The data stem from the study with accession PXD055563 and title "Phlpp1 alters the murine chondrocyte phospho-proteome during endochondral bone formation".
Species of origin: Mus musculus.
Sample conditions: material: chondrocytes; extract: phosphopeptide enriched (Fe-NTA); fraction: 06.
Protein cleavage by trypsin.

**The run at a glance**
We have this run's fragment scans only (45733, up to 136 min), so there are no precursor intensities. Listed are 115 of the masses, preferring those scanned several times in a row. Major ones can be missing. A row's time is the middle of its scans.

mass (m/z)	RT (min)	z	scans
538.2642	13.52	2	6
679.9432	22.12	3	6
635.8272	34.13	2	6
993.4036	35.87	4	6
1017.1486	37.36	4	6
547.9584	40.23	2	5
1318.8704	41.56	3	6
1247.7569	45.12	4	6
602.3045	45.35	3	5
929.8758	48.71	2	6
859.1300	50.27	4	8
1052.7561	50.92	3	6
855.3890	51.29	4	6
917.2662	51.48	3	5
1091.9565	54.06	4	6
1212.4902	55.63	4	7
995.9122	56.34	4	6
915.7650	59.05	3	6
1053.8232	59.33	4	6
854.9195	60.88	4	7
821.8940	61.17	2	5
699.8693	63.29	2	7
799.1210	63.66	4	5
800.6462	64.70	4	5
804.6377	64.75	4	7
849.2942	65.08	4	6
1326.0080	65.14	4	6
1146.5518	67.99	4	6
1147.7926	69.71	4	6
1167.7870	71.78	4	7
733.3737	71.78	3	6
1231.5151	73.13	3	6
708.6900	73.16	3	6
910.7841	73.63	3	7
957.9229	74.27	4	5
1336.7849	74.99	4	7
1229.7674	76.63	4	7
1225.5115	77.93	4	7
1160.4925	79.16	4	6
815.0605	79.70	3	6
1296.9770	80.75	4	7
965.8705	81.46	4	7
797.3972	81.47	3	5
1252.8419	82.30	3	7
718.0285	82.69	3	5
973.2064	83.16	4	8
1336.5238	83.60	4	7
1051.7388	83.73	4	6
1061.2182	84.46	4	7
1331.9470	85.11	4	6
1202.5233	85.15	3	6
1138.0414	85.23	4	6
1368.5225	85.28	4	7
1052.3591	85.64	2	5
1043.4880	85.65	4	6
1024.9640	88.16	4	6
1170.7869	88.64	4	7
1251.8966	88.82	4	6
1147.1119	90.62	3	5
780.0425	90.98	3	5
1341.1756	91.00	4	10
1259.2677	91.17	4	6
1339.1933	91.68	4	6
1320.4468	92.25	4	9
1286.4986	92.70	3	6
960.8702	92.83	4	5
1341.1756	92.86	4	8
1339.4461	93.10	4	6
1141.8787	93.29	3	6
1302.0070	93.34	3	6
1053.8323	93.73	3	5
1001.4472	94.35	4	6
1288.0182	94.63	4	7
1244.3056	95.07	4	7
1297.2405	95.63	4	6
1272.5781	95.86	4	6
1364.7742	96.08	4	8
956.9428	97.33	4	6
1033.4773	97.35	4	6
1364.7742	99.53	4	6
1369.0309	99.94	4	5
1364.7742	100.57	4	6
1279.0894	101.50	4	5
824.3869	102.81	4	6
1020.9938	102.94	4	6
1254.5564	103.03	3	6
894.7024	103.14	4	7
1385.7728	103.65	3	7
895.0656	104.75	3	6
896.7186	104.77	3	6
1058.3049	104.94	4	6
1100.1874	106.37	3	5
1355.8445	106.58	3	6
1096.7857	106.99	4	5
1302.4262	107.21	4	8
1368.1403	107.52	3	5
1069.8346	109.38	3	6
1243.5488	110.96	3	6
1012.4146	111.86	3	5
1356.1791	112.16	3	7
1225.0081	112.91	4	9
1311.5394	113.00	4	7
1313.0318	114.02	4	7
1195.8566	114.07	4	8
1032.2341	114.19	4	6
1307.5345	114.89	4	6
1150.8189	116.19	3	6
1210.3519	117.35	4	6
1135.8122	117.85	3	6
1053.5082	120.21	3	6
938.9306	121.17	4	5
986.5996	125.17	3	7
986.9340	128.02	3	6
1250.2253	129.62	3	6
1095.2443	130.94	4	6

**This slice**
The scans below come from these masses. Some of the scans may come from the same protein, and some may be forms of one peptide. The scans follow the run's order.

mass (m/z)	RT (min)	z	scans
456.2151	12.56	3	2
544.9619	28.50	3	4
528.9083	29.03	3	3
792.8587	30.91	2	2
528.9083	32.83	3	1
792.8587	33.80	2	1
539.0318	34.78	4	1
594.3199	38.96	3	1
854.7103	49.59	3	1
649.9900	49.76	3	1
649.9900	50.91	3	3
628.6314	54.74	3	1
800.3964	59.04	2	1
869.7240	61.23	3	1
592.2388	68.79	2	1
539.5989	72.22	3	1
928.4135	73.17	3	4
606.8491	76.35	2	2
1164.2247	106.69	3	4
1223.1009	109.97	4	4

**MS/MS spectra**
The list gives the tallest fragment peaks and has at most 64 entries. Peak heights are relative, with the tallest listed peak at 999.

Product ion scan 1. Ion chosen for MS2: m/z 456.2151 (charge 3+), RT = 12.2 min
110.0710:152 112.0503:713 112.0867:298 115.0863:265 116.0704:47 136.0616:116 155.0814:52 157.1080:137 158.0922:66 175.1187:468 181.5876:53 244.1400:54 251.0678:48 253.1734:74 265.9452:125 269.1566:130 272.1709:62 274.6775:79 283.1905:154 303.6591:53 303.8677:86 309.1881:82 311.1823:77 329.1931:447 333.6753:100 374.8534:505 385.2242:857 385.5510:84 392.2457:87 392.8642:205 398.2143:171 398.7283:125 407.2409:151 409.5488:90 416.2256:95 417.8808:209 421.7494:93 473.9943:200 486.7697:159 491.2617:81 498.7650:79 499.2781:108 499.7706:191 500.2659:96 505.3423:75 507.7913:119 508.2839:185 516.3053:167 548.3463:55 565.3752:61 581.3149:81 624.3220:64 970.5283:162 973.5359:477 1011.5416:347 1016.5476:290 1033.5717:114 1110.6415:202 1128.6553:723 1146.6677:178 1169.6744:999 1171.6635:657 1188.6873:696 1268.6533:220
Suggested sequence: (tmtpro)-SRS(ph)RS(ph)PGR, 0.85
Identified fragments: 175.1187 is y_1, 329.1931 is y_3, 112.0867 is imm R-NH3, 398.2143 is y_4-H3PO4, 157.1080 is y_1-H2O, 392.2457 is b_1, 309.1881 is b_3-H3PO4^2+, 274.6775 is b_2^2+, 311.1823 is y_3-H2O, 158.0922 is y_1-NH3, 548.3463 is b_2

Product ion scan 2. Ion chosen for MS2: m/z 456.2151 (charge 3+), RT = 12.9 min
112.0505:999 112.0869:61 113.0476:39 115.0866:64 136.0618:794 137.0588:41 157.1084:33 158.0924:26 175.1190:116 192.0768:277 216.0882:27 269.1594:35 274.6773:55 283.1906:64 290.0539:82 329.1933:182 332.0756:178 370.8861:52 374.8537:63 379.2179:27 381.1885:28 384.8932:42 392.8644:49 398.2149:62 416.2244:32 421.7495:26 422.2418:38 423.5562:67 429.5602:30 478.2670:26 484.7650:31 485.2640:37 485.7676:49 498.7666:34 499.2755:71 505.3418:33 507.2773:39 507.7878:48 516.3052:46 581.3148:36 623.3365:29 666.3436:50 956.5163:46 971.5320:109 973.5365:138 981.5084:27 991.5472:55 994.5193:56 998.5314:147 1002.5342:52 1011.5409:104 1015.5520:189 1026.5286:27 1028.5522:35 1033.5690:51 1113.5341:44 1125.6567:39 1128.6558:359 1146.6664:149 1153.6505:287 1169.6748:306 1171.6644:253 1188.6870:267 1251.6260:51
Suggested sequence: (tmtpro)-SRS(ph)RS(ph)PGR, 0.30 or (tmtpro)-S(ph)RSRS(ph)PGR, 0.15 or (tmtpro)-S(ph)RS(ph)RSPGR, 0.10
Localization is not certain.
Identified fragments (best match): 329.1933 is y_3, 175.1190 is y_1, 423.5562 is prec-H3PO4^3+, 398.2149 is y_4-H3PO4, 112.0869 is imm R-NH3, 274.6773 is b_2^2+, 157.1084 is y_1-H2O, 158.0924 is y_1-NH3

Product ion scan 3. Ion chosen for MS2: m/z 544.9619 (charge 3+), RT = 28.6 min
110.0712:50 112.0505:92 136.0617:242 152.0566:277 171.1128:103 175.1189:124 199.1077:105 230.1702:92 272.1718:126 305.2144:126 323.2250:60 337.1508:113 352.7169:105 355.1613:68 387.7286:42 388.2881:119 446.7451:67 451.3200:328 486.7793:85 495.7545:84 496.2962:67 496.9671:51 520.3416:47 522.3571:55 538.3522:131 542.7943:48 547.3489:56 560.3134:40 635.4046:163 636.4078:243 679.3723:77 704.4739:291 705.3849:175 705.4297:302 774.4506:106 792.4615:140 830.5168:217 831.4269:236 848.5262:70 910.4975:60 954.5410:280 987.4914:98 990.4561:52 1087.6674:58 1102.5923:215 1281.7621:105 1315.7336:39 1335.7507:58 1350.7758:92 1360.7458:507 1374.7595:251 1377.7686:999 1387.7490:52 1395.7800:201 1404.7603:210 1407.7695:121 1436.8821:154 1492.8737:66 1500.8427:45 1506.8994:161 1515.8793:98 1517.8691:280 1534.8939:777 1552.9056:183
Suggested sequence: (tmtpro)-REDGS(ph)PRK(tmtpro), 0.90
Identified fragments: 451.3200 is y_1, 704.4739 is y_3, 831.4269 is b_5-H3PO4, 830.5168 is y_5-H3PO4, 705.3849 is b_3, 305.2144 is tag ion, 910.4975 is y_5-H2O, 542.7943 is b_7-H3PO4^2+

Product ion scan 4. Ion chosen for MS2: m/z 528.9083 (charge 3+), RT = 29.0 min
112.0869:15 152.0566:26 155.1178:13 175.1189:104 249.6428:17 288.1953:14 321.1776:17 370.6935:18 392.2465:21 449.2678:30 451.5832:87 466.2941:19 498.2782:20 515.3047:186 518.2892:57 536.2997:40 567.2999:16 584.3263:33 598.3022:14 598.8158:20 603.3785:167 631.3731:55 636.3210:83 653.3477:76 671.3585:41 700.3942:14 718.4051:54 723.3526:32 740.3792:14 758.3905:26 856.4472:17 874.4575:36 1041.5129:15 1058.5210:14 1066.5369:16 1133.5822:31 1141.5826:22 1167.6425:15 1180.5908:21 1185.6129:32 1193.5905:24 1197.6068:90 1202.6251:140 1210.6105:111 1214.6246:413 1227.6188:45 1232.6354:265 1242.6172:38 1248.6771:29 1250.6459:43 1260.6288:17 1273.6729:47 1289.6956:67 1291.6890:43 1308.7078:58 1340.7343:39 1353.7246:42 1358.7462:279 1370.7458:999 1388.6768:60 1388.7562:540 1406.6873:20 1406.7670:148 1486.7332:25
Suggested sequence: (tmtpro)-SGS(ph)ISSS(ph)PSRR, 0.50 or (tmtpro)-SGSIS(ph)SS(ph)PSRR, 0.35
Localization is not certain.
Identified fragments (best match): 515.3047 is y_4, 175.1189 is y_1, 518.2892 is b_3-H3PO4, 631.3731 is b_4-H3PO4, 718.4051 is b_5-H3PO4, 671.3585 is y_6-H3PO4, 584.3263 is y_5-H3PO4, 449.2678 is b_2, 758.3905 is y_7-H3PO4, 392.2465 is b_1, 498.2782 is y_4-NH3, 249.6428 is y_4-NH3^2+, 112.0869 is imm R-NH3

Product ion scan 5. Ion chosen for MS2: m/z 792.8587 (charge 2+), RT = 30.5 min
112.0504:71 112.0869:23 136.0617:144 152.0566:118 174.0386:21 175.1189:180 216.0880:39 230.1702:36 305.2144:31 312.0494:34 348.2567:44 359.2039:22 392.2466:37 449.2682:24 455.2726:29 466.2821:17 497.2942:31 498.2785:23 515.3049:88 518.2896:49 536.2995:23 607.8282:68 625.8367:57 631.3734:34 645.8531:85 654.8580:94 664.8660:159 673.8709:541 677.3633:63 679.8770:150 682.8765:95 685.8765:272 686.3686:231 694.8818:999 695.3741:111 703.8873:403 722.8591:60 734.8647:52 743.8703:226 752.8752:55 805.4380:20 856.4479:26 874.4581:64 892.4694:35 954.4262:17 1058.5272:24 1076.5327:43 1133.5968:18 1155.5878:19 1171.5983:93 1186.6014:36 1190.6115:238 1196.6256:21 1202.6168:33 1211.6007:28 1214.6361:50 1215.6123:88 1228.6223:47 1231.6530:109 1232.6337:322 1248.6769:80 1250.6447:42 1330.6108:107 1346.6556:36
Suggested sequence: (tmtpro)-SGSIS(ph)SS(ph)PSRR, 0.45 or (tmtpro)-SGSISS(ph)S(ph)PSRR, 0.25 or (tmtpro)-SGS(ph)ISSS(ph)PSRR, 0.15
Localization is not certain.
Identified fragments (best match): 743.8703 is prec-H3PO4^2+, 175.1189 is y_1, 515.3049 is y_4, 518.2896 is b_3-H2O, 392.2466 is b_1, 631.3734 is b_4-H2O, 497.2942 is y_4-H2O, 305.2144 is tag ion, 449.2682 is b_2, 498.2785 is y_4-NH3, 536.2995 is b_3, 112.0869 is imm R-NH3, 805.4380 is b_6-H3PO4

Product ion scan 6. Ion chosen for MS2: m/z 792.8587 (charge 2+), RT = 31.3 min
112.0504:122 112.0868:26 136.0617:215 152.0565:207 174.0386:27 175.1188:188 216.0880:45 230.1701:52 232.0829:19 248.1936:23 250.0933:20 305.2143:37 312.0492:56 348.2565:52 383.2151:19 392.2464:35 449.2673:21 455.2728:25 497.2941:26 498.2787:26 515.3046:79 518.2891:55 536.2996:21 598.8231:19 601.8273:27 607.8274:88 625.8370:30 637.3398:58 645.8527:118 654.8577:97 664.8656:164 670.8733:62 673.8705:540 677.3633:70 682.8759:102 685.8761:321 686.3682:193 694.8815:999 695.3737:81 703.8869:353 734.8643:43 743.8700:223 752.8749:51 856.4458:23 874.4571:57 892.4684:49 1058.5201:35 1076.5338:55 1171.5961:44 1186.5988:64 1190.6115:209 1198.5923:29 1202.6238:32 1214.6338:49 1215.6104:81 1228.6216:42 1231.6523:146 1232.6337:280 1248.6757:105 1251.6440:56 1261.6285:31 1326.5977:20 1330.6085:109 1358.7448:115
Suggested sequence: (tmtpro)-SGSIS(ph)SS(ph)PSRR, 0.35 or (tmtpro)-SGSISS(ph)S(ph)PSRR, 0.25 or (tmtpro)-SGS(ph)ISSS(ph)PSRR, 0.10 or (tmtpro)-SGSIS(ph)S(ph)SPSRR, 0.05
Localization is not certain.
Identified fragments (best match): 743.8700 is prec-H3PO4^2+, 175.1188 is y_1, 515.3046 is y_4, 518.2891 is b_3-H2O, 305.2143 is tag ion, 392.2464 is b_1, 497.2941 is y_4-H2O, 112.0868 is imm R-NH3, 498.2787 is y_4-NH3, 449.2673 is b_2, 536.2996 is b_3

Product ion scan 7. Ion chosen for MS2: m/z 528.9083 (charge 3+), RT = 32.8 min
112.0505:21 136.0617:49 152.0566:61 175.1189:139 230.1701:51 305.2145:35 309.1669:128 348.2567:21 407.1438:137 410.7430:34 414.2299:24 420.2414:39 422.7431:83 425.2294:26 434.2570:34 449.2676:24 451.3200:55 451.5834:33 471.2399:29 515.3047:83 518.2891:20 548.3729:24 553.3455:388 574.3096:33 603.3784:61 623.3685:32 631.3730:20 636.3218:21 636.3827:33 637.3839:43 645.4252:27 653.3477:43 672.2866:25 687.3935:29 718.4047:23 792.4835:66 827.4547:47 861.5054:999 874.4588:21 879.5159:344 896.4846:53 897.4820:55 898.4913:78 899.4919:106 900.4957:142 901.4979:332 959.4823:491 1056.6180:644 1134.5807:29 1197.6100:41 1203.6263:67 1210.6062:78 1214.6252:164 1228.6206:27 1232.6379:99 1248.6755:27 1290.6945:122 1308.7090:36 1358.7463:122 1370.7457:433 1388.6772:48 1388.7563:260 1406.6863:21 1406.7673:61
Suggested sequence: (tmtpro)-SGS(ph)ISSS(ph)PSRR, 0.30 or (tmtpro)-SGSIS(ph)SS(ph)PSRR, 0.15 or (tmtpro)-SGSISS(ph)S(ph)PSRR, 0.10 or (tmtpro)-SGS(ph)ISS(ph)SPSRR, 0.10
Localization is not certain.
Identified fragments (best match): 175.1189 is y_1, 515.3047 is y_4, 305.2145 is tag ion, 449.2676 is b_2, 718.4047 is b_5-H3PO4, 631.3730 is b_4-H3PO4, 518.2891 is b_3-H3PO4

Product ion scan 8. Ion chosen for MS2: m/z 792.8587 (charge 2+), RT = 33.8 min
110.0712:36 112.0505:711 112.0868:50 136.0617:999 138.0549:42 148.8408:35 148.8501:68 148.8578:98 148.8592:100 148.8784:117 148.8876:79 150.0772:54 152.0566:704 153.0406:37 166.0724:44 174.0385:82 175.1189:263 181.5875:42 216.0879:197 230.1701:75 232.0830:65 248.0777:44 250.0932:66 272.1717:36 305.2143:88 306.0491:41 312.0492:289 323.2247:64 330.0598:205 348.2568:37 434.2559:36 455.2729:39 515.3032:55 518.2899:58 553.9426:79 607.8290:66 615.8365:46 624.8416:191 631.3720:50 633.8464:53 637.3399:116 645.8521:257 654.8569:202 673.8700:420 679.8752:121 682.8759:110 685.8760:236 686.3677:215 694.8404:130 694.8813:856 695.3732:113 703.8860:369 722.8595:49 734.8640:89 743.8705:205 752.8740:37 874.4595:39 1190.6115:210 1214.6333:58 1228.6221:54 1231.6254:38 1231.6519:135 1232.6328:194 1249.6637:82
Suggested sequence: (tmtpro)-S(ph)GSISSS(ph)PSRR, 0.35 or (tmtpro)-S(ph)GSISS(ph)SPSRR, 0.15 or (tmtpro)-SGS(ph)ISSS(ph)PSRR, 0.10 or (tmtpro)-S(ph)GSIS(ph)SSPSRR, 0.10
Localization is not certain.
Identified fragments (best match): 175.1189 is y_1, 743.8705 is prec-H3PO4^2+, 305.2143 is tag ion, 518.2899 is b_3-H3PO4, 515.3032 is y_4, 112.0868 is imm R-NH3, 631.3720 is b_4-H3PO4

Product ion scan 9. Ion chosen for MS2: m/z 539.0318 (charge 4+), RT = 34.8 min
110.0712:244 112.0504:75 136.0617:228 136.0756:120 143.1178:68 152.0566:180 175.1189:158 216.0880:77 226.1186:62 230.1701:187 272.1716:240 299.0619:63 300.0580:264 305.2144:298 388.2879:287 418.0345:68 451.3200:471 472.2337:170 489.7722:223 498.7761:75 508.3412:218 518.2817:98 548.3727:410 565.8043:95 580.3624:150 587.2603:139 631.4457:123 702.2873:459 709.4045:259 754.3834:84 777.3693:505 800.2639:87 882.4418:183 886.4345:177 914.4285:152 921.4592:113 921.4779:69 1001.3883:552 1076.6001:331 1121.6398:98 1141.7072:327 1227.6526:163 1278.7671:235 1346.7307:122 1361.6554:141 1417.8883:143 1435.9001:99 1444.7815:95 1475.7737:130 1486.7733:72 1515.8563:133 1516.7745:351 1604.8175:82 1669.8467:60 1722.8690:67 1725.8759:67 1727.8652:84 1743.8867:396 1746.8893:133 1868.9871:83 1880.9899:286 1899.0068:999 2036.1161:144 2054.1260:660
Suggested sequence: (tmtpro)-S(ph)GSGSDHK(tmtpro)EEK(tmtpro), 0.45 or (tmtpro)-SGSGS(ph)DHK(tmtpro)EEK(tmtpro), 0.30 or (tmtpro)-SGS(ph)GSDHK(tmtpro)EEK(tmtpro), 0.25
Localization is not certain.
Identified fragments (best match): 777.3693 is b_6-H3PO4, 451.3200 is y_1, 1141.7072 is y_4, 305.2144 is tag ion, 709.4045 is y_3, 110.0712 is imm H, 1278.7671 is y_5, 914.4285 is b_7-H3PO4, 580.3624 is y_2, 1475.7737 is b_9-H3PO4, 1346.7307 is b_8-H3PO4, 1604.8175 is b_10-H3PO4

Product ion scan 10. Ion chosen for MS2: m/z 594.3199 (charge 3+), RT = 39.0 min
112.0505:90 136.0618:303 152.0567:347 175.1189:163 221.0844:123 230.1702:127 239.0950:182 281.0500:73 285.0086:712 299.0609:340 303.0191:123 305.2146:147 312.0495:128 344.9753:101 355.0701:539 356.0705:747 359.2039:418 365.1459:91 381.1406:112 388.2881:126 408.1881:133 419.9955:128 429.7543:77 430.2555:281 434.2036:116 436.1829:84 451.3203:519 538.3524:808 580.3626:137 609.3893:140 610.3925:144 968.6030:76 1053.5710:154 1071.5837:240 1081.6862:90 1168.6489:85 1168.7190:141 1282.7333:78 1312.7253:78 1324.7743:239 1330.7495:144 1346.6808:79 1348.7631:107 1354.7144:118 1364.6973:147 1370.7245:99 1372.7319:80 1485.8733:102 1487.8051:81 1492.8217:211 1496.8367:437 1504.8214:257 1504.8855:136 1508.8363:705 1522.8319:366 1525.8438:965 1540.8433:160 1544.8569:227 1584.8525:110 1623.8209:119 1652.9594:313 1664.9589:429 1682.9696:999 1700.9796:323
Suggested sequence: (tmtpro)-K(tmtpro)SGSISSS(ph)PSR, 0.70 or (tmtpro)-K(tmtpro)SGSISS(ph)SPSR, 0.15
Localization is not certain.
Identified fragments (best match): 359.2039 is y_3, 1324.7743 is b_8-H3PO4, 175.1189 is y_1, 305.2146 is tag ion, 1168.7190 is b_6, 1081.6862 is b_5, 968.6030 is b_4

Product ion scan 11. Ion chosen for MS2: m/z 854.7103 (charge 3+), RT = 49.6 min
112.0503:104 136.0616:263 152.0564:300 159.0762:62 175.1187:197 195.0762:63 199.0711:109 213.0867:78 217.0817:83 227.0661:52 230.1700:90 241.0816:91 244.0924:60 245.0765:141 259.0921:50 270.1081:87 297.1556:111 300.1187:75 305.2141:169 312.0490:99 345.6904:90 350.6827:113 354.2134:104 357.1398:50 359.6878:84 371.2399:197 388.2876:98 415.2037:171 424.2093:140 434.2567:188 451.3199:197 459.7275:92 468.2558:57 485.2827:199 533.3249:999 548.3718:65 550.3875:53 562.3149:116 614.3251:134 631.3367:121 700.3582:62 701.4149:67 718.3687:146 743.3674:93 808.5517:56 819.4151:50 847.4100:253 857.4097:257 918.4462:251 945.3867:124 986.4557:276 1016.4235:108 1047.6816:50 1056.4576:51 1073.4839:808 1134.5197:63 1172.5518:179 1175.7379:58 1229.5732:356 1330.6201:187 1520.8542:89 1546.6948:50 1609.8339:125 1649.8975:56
Suggested sequence: (tmtpro)-EQS(ph)SEASETGVSENEENPVR, 0.70 or (tmtpro)-EQSS(ph)EASETGVSENEENPVR, 0.25
Localization is not certain.
Identified fragments (best match): 1073.4839 is y_9, 1229.5732 is y_11, 986.4557 is y_8, 857.4097 is y_7, 847.4100 is b_5-H3PO4, 918.4462 is b_6-H3PO4, 485.2827 is y_4, 175.1187 is y_1, 371.2399 is y_3, 434.2567 is b_1, 1330.6201 is y_12, 1172.5518 is y_10, 305.2141 is tag ion, 718.3687 is b_4-H3PO4, 614.3251 is y_5, 945.3867 is b_5, 631.3367 is b_3-H3PO4, 562.3149 is b_2, 199.0711 is int. SE-H2O, 1016.4235 is b_6, 354.2134 is y_3-NH3, 743.3674 is y_6, 241.0816 is int. EE-H2O, 217.0817 is int. SE, 1134.5197 is b_8-H3PO4, 159.0762 is int. AS, 244.0924 is int. EN, 468.2558 is y_4-NH3, 1056.4576 is y_9-NH3, 1546.6948 is y_14, 259.0921 is int. EE

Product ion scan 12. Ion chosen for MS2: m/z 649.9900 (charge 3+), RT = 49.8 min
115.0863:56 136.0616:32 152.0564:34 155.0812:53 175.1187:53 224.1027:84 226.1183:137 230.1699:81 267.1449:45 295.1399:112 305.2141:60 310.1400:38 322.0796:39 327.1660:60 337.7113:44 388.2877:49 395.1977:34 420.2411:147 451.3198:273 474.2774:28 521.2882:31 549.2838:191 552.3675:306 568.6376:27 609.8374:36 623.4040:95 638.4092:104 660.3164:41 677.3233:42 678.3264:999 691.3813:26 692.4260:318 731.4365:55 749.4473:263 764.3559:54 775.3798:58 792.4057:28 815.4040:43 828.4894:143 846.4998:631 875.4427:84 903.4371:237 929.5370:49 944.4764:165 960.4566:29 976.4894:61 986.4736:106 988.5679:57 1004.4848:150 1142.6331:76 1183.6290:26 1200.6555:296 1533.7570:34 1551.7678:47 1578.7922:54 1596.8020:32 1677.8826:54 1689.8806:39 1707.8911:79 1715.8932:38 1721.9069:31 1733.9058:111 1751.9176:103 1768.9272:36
Suggested sequence: (tmtpro)-DEEPQTPGS(ph)ATK(tmtpro), 0.99
Identified fragments: 678.3264 is b_3, 846.4998 is y_6-H3PO4, 692.4260 is y_4-H3PO4, 552.3675 is y_2, 451.3198 is y_1, 749.4473 is y_5-H3PO4, 903.4371 is b_5, 549.2838 is b_2, 944.4764 is y_6, 1004.4848 is b_6, 420.2411 is b_1, 226.1183 is int. PQ, 986.4736 is b_6-H2O, 623.4040 is y_3, 875.4427 is a_5, 976.4894 is a_6, 327.1660 is int. PQT, 305.2141 is tag ion, 775.3798 is b_4, 155.0812 is int. PG, 660.3164 is b_3-H2O, 322.0796 is int. PGS(ph), 521.2882 is a_2, 474.2774 is y_7-H3PO4^2+

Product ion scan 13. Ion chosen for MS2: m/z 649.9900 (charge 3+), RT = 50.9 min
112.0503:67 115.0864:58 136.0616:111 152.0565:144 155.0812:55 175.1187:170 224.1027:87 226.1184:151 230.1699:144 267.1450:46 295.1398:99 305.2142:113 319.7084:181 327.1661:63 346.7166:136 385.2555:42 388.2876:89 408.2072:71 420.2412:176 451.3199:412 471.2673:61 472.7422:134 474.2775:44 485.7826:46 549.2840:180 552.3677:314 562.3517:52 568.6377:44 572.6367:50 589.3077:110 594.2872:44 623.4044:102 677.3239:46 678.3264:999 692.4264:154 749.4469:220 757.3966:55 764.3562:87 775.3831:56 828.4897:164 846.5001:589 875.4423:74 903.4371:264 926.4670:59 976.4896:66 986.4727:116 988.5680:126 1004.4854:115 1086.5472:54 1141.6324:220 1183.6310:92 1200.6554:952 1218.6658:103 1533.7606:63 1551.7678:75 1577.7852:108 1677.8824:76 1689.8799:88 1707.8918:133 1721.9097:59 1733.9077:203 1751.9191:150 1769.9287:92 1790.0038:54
The same precursor as scan 12. The peaks in common include scan 12's b_2, b_3, b_4, b_5, b_6, y_1, y_2 and y_3.
Suggested sequence: (tmtpro)-DEEPQTPGS(ph)ATK(tmtpro), 0.99
Identified fragments: 678.3264 is b_3, 846.5001 is y_6-H3PO4, 451.3199 is y_1, 552.3677 is y_2, 903.4371 is b_5, 749.4469 is y_5-H3PO4, 549.2840 is b_2, 420.2412 is b_1, 692.4264 is y_4-H3PO4, 226.1184 is int. PQ, 346.7166 is y_4-H3PO4^2+, 472.7422 is y_6^2+, 986.4727 is b_6-H2O, 1004.4854 is b_6, 305.2142 is tag ion, 623.4044 is y_3, 875.4423 is a_5, 976.4896 is a_6, 327.1661 is int. PQT, 926.4670 is y_6-H2O, 775.3831 is b_4, 155.0812 is int. PG, 474.2775 is y_7-H3PO4^2+

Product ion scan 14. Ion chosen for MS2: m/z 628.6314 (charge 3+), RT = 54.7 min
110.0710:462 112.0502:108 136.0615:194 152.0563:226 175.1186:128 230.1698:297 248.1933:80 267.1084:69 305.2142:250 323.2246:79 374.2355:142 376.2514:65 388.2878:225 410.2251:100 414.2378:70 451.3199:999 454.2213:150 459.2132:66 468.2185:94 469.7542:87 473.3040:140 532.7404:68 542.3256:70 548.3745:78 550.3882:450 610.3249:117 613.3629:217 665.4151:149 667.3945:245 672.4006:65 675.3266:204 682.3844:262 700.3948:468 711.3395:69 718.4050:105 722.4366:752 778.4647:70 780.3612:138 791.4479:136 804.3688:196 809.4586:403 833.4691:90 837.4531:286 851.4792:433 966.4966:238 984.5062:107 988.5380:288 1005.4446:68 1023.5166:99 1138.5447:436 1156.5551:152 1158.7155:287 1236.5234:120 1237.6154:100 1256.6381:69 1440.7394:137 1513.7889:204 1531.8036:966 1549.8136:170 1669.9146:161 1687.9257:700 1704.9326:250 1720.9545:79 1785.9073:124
Suggested sequence: (tmtpro)-S(ph)VS(ph)ASHEGDVK(tmtpro), 0.70 or (tmtpro)-S(ph)VSAS(ph)HEGDVK(tmtpro), 0.25
Localization is not certain.
Identified fragments (best match): 451.3199 is y_1, 722.4366 is y_4, 110.0710 is imm H, 550.3882 is y_2, 851.4792 is y_5, 988.5380 is y_6, 305.2142 is tag ion, 665.4151 is y_3, 473.3040 is b_2-H3PO4, 1236.5234 is b_9-H3PO4, 468.2185 is b_6-H3PO4^2+, 833.4691 is y_5-H2O, 711.3395 is b_4-H3PO4, 532.7404 is b_7-H3PO4^2+

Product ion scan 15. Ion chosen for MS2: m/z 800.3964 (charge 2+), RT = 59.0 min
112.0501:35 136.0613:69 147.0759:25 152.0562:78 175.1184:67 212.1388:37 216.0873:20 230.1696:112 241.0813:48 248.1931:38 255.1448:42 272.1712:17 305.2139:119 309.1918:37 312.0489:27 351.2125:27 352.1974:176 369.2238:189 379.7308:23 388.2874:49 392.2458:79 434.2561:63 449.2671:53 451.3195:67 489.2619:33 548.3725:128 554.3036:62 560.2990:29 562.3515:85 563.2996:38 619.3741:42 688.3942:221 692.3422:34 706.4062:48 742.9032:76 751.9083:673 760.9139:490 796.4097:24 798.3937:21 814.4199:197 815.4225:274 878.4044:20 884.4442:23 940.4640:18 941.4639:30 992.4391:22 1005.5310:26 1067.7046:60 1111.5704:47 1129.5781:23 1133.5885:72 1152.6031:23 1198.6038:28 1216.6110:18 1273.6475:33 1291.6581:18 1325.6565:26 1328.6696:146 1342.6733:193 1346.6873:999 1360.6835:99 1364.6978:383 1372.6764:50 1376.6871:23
Suggested sequence: (tmtpro)-SGLGS(ph)PYGQPPR, 0.99
Identified fragments: 688.3942 is b_5-H3PO4, 814.4199 is y_7, 369.2238 is y_3, 352.1974 is y_3-NH3, 305.2139 is tag ion, 562.3515 is b_3, 392.2458 is b_1, 1133.5885 is b_9-H3PO4, 175.1184 is y_1, 554.3036 is y_5, 449.2671 is b_2, 255.1448 is y_2-NH3, 619.3741 is b_4, 351.2125 is y_3-H2O, 1005.5310 is b_8-H3PO4, 940.4640 is y_9-H3PO4, 272.1712 is y_2

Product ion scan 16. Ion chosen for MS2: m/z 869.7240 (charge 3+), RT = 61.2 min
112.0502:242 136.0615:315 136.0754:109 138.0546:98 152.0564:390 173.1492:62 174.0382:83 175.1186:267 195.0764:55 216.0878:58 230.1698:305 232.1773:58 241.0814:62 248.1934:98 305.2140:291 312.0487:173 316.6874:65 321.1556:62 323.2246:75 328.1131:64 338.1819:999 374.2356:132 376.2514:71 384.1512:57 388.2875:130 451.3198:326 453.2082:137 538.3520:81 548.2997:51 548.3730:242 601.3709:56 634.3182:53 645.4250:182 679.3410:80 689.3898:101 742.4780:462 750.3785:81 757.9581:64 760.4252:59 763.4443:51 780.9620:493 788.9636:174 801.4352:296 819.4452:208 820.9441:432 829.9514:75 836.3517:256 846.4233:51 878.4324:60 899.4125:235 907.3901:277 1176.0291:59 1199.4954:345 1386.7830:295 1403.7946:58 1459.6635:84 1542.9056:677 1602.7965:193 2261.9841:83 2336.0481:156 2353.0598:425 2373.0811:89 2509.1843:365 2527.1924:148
Suggested sequence: (tmtpro)-S(ph)MEK(tmtpro)EDYEAPGNDDYR, 0.90
Identified fragments: 338.1819 is y_2, 1199.4954 is y_10, 305.2140 is tag ion, 907.3901 is y_8, 175.1186 is y_1, 836.3517 is y_7, 1602.7965 is b_8-H3PO4, 453.2082 is y_3, 136.0754 is imm Y, 321.1556 is y_2-NH3, 384.1512 is int. PGND, 634.3182 is b_3-H3PO4

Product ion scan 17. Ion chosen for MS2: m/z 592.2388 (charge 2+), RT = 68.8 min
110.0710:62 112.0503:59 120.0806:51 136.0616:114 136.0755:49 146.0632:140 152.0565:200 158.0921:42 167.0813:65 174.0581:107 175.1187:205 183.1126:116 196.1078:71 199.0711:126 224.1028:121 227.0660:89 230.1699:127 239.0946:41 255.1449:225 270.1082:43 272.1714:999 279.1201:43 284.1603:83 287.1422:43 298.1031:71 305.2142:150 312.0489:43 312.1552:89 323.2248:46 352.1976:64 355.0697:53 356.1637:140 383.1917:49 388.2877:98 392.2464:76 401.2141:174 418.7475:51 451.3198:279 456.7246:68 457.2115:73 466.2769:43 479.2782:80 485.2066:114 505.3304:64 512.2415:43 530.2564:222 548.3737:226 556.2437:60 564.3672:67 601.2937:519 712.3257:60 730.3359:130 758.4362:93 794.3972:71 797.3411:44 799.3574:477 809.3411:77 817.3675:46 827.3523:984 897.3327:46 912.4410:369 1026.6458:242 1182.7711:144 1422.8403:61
Suggested sequence: (ac)-MLS(ph)EAEEPR, 0.99
Identified fragments: 272.1714 is y_2, 601.2937 is y_5, 799.3574 is y_7-H3PO4, 912.4410 is y_8-H3PO4, 255.1449 is y_2-NH3, 530.2564 is y_4, 175.1187 is y_1, 401.2141 is y_3, 356.1637 is b_3-H3PO4, 146.0632 is a_1, 730.3359 is y_6, 485.2066 is b_4-H3PO4, 174.0581 is b_1, 456.7246 is y_8-H3PO4^2+, 712.3257 is y_6-H2O, 556.2437 is b_5-H3PO4, 897.3327 is y_7, 512.2415 is y_4-H2O, 287.1422 is b_2, 158.0921 is y_1-NH3

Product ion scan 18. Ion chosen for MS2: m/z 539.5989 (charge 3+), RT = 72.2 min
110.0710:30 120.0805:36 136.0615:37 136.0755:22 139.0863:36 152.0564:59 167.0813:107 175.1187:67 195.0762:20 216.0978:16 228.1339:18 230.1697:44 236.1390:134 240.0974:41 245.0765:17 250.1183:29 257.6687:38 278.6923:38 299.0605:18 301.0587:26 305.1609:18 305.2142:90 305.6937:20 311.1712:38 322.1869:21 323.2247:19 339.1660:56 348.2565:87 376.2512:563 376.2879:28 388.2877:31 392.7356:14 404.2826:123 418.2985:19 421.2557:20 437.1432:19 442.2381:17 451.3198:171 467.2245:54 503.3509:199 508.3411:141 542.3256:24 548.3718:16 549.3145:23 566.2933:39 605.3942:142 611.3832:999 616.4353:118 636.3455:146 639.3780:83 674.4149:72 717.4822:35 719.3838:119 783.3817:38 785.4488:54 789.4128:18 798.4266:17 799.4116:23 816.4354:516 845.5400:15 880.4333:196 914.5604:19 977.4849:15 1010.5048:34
Suggested sequence: (tmtpro)-APS(ph)PPM(ox)SQVFR, 0.99
Identified fragments: 376.2512 is b_1, 816.4354 is y_7-CH4SO, 880.4333 is y_7, 636.3455 is y_5, 719.3838 is y_6-CH4SO, 305.2142 is tag ion, 348.2565 is a_1, 639.3780 is b_4-H3PO4, 175.1187 is y_1, 783.3817 is y_6, 120.0805 is imm F, 542.3256 is b_3-H3PO4, 549.3145 is y_4, 322.1869 is y_2, 421.2557 is y_3, 305.1609 is y_2-NH3, 977.4849 is y_8

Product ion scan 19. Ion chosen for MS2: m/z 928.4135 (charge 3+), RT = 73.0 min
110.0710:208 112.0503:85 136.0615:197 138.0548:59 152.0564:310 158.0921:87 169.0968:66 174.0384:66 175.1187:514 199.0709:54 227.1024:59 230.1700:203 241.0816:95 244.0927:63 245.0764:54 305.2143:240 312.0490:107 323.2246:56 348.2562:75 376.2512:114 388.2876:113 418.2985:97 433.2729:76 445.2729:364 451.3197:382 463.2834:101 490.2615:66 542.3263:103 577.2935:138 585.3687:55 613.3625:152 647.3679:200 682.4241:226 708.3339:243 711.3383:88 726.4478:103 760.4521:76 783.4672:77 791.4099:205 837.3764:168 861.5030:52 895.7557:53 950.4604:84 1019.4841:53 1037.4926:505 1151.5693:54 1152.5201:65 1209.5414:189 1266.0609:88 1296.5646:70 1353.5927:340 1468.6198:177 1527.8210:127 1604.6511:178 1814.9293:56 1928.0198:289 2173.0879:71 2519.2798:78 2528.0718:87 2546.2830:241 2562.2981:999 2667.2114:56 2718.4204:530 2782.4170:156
Suggested sequence: (tmtpro)-AS(ph)PALGSGHH(ox)DGSGDSLEMSSLDR, 0.70 or (tmtpro)-AS(ph)PALGSGH(ox)HDGSGDSLEMSSLDR, 0.30
Localization is not certain.
Identified fragments (best match): 175.1187 is y_1, 1037.4926 is y_9, 445.2729 is b_2-H3PO4, 1353.5927 is y_13, 708.3339 is y_6, 305.2143 is tag ion, 110.0710 is imm H, 1209.5414 is y_11, 1604.6511 is y_15-NH3, 1468.6198 is y_14, 837.3764 is y_7, 613.3625 is b_4-H3PO4, 577.2935 is y_5, 376.2512 is b_1, 542.3263 is b_3-H3PO4, 726.4478 is b_5-H3PO4, 711.3383 is b_4, 158.0921 is y_1-NH3, 950.4604 is y_8, 783.4672 is b_6-H3PO4, 348.2562 is a_1, 1296.5646 is y_12, 169.0968 is int. PA, 490.2615 is y_4, 1152.5201 is y_10, 895.7557 is prec-H3PO4^3+, 1019.4841 is y_9-H2O

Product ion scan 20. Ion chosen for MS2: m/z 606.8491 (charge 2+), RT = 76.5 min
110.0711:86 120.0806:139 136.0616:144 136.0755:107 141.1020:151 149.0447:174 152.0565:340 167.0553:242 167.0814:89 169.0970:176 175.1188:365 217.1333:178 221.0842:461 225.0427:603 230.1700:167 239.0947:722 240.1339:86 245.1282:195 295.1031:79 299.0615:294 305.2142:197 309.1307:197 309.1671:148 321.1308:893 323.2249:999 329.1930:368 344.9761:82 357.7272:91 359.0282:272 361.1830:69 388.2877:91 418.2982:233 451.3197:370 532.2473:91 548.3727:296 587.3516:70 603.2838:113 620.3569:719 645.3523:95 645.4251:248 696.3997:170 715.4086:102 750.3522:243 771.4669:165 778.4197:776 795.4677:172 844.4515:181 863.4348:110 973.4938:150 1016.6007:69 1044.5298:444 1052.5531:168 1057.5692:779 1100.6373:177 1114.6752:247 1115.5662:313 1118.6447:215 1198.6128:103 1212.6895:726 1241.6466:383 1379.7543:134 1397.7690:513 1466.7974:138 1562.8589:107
Suggested sequence: (tmtpro)-ISALEGYR, 0.90
Identified fragments: 1212.6895 is prec, 175.1188 is y_1, 548.3727 is a_3, 418.2982 is b_1, 305.2142 is tag ion, 136.0755 is imm Y

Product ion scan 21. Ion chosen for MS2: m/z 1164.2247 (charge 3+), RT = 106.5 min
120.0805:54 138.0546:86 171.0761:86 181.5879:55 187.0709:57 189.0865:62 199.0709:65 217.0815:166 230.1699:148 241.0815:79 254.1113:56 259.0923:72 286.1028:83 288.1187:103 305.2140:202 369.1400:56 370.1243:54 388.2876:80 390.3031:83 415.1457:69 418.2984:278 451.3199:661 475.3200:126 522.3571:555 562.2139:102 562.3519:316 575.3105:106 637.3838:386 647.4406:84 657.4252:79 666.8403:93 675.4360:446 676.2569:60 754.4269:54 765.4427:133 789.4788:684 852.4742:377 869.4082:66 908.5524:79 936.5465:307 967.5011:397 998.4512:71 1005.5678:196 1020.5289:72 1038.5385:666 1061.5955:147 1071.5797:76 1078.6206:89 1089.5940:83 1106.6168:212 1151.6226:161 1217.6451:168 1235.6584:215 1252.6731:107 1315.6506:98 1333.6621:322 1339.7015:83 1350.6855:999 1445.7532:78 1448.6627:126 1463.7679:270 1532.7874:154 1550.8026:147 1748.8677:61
Suggested sequence: (tmtpro)-LGSLNFS(ph)TEDLSSEADTSTIADSQDAK(tmtpro), 0.85 or (tmtpro)-LGSLNFST(ph)EDLSSEADTSTIADSQDAK(tmtpro), 0.15
Localization is not certain.
Identified fragments (best match): 1350.6855 is b_10-H3PO4, 789.4788 is b_5, 1038.5385 is y_7, 451.3199 is y_1, 522.3571 is y_2, 675.4360 is b_4, 967.5011 is y_6, 637.3838 is y_3, 852.4742 is y_5, 562.3519 is b_3, 936.5465 is b_6, 418.2984 is b_1, 1463.7679 is b_11-H3PO4, 1235.6584 is b_9-H3PO4, 1106.6168 is b_8-H3PO4, 305.2140 is tag ion, 1005.5678 is b_7-H3PO4, 217.0815 is int. SE, 1151.6226 is y_8, 1550.8026 is b_12-H3PO4, 765.4427 is y_4, 475.3200 is b_2, 1448.6627 is b_10, 1252.6731 is y_9, 288.1187 is int. SEA, 171.0761 is int. TS-H2O, 647.4406 is a_4, 390.3031 is a_1, 1339.7015 is y_10, 657.4252 is b_4-H2O, 908.5524 is a_6, 1020.5289 is y_7-H2O, 199.0709 is int. SE-H2O, 189.0865 is int. TS, 187.0709 is int. AD, 120.0805 is imm F

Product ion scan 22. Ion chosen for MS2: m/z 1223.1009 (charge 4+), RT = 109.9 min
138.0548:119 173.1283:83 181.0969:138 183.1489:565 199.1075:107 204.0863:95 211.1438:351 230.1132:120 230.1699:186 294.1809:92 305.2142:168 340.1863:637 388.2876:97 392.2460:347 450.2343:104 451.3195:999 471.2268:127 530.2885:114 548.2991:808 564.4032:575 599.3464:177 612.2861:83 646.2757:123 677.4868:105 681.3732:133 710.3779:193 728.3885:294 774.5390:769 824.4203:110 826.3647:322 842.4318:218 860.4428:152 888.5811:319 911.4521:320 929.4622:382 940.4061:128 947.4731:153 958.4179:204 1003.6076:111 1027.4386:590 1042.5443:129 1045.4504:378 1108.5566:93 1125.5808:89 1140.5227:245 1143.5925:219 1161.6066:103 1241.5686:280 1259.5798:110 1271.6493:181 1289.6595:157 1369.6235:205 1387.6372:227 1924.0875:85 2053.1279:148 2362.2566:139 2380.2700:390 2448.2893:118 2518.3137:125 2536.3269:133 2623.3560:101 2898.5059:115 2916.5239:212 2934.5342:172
Suggested sequence: (tmtpro)-SSS(ph)PTNSLTQPIEMPTLSSS(ph)PTEERPTVGPGQQDNPLLK(tmtpro), 0.40 or (tmtpro)-SS(ph)SPTNSLTQPIEMPTLSSS(ph)PTEERPTVGPGQQDNPLLK(tmtpro), 0.15 or (tmtpro)-SSS(ph)PTNSLTQPIEMPTLSS(ph)SPTEERPTVGPGQQDNPLLK(tmtpro), 0.10 or (tmtpro)-SSS(ph)PTNSLTQPIEMPTLSSSPT(ph)EERPTVGPGQQDNPLLK(tmtpro), 0.05
Localization is not certain.
Identified fragments (best match): 451.3195 is y_1, 548.2991 is b_3-H3PO4, 774.5390 is y_4, 340.1863 is int. PIE, 1027.4386 is b_7-H2O, 564.4032 is y_2, 183.1489 is int. PI-CO, 2380.2700 is y_19, 1045.4504 is b_7, 211.1438 is int. PI, 392.2460 is b_1, 826.3647 is b_5-H2O, 888.5811 is y_5, 1241.5686 is b_9-H2O, 1140.5227 is b_8-H2O, 1387.6372 is b_10, 1369.6235 is b_10-H2O, 958.4179 is b_6, 2934.5342 is y_25-H3PO4, 305.2142 is tag ion, 1289.6595 is b_10-H3PO4, 947.4731 is b_7-H3PO4, 860.4428 is b_6-H3PO4, 2053.1279 is y_16, 2362.2566 is y_19-H2O, 181.0969 is int. PT-H2O, 2536.3269 is y_21-H3PO4, 940.4061 is b_6-H2O, 471.2268 is int. PIEM, 646.2757 is b_3, 230.1132 is int. TQ, 1003.6076 is y_6, 1259.5798 is b_9, 199.1075 is int. PT, 677.4868 is y_3, 1161.6066 is b_9-H3PO4, 2623.3560 is y_22-H3PO4, 1924.0875 is y_15

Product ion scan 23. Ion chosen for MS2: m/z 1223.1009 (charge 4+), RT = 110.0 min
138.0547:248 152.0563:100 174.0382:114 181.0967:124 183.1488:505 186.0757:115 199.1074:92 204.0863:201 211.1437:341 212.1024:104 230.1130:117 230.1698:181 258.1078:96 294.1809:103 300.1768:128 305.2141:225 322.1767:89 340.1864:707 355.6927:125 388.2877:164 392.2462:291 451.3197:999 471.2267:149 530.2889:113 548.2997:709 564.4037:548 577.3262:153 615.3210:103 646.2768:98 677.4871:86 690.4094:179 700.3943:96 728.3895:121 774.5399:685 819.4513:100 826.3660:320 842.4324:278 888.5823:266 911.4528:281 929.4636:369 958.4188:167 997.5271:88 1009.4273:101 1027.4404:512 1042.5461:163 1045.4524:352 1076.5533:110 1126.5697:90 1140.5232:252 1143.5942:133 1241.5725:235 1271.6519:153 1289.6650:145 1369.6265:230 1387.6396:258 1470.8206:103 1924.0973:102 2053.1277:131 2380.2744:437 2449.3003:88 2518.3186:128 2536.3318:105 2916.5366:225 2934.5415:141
Suggested sequence: (tmtpro)-SSS(ph)PTNSLTQPIEMPTLSSS(ph)PTEERPTVGPGQQDNPLLK(tmtpro), 0.55 or (tmtpro)-SS(ph)SPTNSLTQPIEMPTLSSS(ph)PTEERPTVGPGQQDNPLLK(tmtpro), 0.15 or (tmtpro)-SSS(ph)PTNSLTQPIEMPTLSS(ph)SPTEERPTVGPGQQDNPLLK(tmtpro), 0.05
Localization is not certain.
Identified fragments (best match): 451.3197 is y_1, 548.2997 is b_3-H3PO4, 340.1864 is int. PIE, 774.5399 is y_4, 564.4037 is y_2, 1027.4404 is b_7-H2O, 183.1488 is int. PI-CO, 2380.2744 is y_19, 1045.4524 is b_7, 211.1437 is int. PI, 826.3660 is b_5-H2O, 392.2462 is b_1, 888.5823 is y_5, 1387.6396 is b_10, 1140.5232 is b_8-H2O, 1241.5725 is b_9-H2O, 1369.6265 is b_10-H2O, 305.2141 is tag ion, 958.4188 is b_6, 471.2267 is int. PIEM, 1289.6650 is b_10-H3PO4, 2934.5415 is y_25-H3PO4, 2053.1277 is y_16, 181.0967 is int. PT-H2O, 230.1130 is int. TQ, 2536.3318 is y_21-H3PO4, 212.1024 is int. NP, 1470.8206 is y_11, 1924.0973 is y_15, 646.2768 is b_3, 199.1074 is int. PT, 322.1767 is int. PIE-H2O, 2449.3003 is y_20-H3PO4, 677.4871 is y_3

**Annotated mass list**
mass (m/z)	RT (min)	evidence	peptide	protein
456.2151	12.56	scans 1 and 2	(tmtpro)-SRS(ph)RS(ph)PGR	Lbr
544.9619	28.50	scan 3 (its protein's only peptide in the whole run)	(tmtpro)-REDGS(ph)PRK(tmtpro)	Usp6nl (rests on one peptide)
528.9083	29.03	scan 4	(tmtpro)-SGS(ph)ISSS(ph)PSRR (site uncertain)	Lbr
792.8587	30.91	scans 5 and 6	(tmtpro)-SGSIS(ph)SS(ph)PSRR (site uncertain)	Lbr
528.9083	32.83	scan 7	(tmtpro)-SGS(ph)ISSS(ph)PSRR (only a guess)	Lbr, if the peptide is right
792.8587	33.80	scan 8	(tmtpro)-S(ph)GSISSS(ph)PSRR (only a guess)	Lbr, if the peptide is right
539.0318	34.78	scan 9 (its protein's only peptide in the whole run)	(tmtpro)-S(ph)GSGSDHK(tmtpro)EEK(tmtpro) (site uncertain)	Ip6k1 (rests on one peptide)
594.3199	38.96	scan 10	(tmtpro)-K(tmtpro)SGSISSS(ph)PSR (site uncertain)	Lbr
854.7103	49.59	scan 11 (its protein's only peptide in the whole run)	(tmtpro)-EQS(ph)SEASETGVSENEENPVR (site uncertain)	Pds5a (rests on one peptide)
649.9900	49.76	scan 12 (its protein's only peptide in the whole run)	(tmtpro)-DEEPQTPGS(ph)ATK(tmtpro)	Osbpl5 (rests on one peptide)
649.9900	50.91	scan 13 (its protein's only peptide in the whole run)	(tmtpro)-DEEPQTPGS(ph)ATK(tmtpro)	Osbpl5 (rests on one peptide)
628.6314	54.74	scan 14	(tmtpro)-S(ph)VS(ph)ASHEGDVK(tmtpro) (site uncertain)	Lbr
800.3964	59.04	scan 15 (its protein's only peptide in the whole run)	(tmtpro)-SGLGS(ph)PYGQPPR	Pdlim4 (rests on one peptide)
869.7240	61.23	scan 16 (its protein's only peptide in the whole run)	(tmtpro)-S(ph)MEK(tmtpro)EDYEAPGNDDYR	Fam171a1 (rests on one peptide)
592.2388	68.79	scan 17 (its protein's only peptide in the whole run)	(ac)-MLS(ph)EAEEPR	Tnfaip8 (rests on one peptide)
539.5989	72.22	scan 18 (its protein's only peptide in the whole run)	(tmtpro)-APS(ph)PPM(ox)SQVFR	Eif4enif1 (rests on one peptide)
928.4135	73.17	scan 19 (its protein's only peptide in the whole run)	(tmtpro)-AS(ph)PALGSGHH(ox)DGSGDSLEMSSLDR (site uncertain)	Tomm70 (rests on one peptide)
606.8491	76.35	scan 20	(tmtpro)-ISALEGYR	Nars1
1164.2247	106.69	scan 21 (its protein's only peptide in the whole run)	(tmtpro)-LGSLNFS(ph)TEDLSSEADTSTIADSQDAK(tmtpro) (site uncertain)	Ssh1 (rests on one peptide)
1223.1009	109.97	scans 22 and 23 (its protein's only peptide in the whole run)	(tmtpro)-SSS(ph)PTNSLTQPIEMPTLSSS(ph)PTEERPTVGPGQQDNPLLK(tmtpro) (uncertain)	Kdm3b, if the peptide is right (rests on one peptide)

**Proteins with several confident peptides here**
- Scans 1, 4, 5, 10 and 14: 4 peptides of Delta(14)-sterol reductase LBR (Lbr, Q3U9G9). These scans cover residues 64-75, 86-93 and 101-111 of its 626 residues. Scans 2, 6, 7 and 8 may belong here too.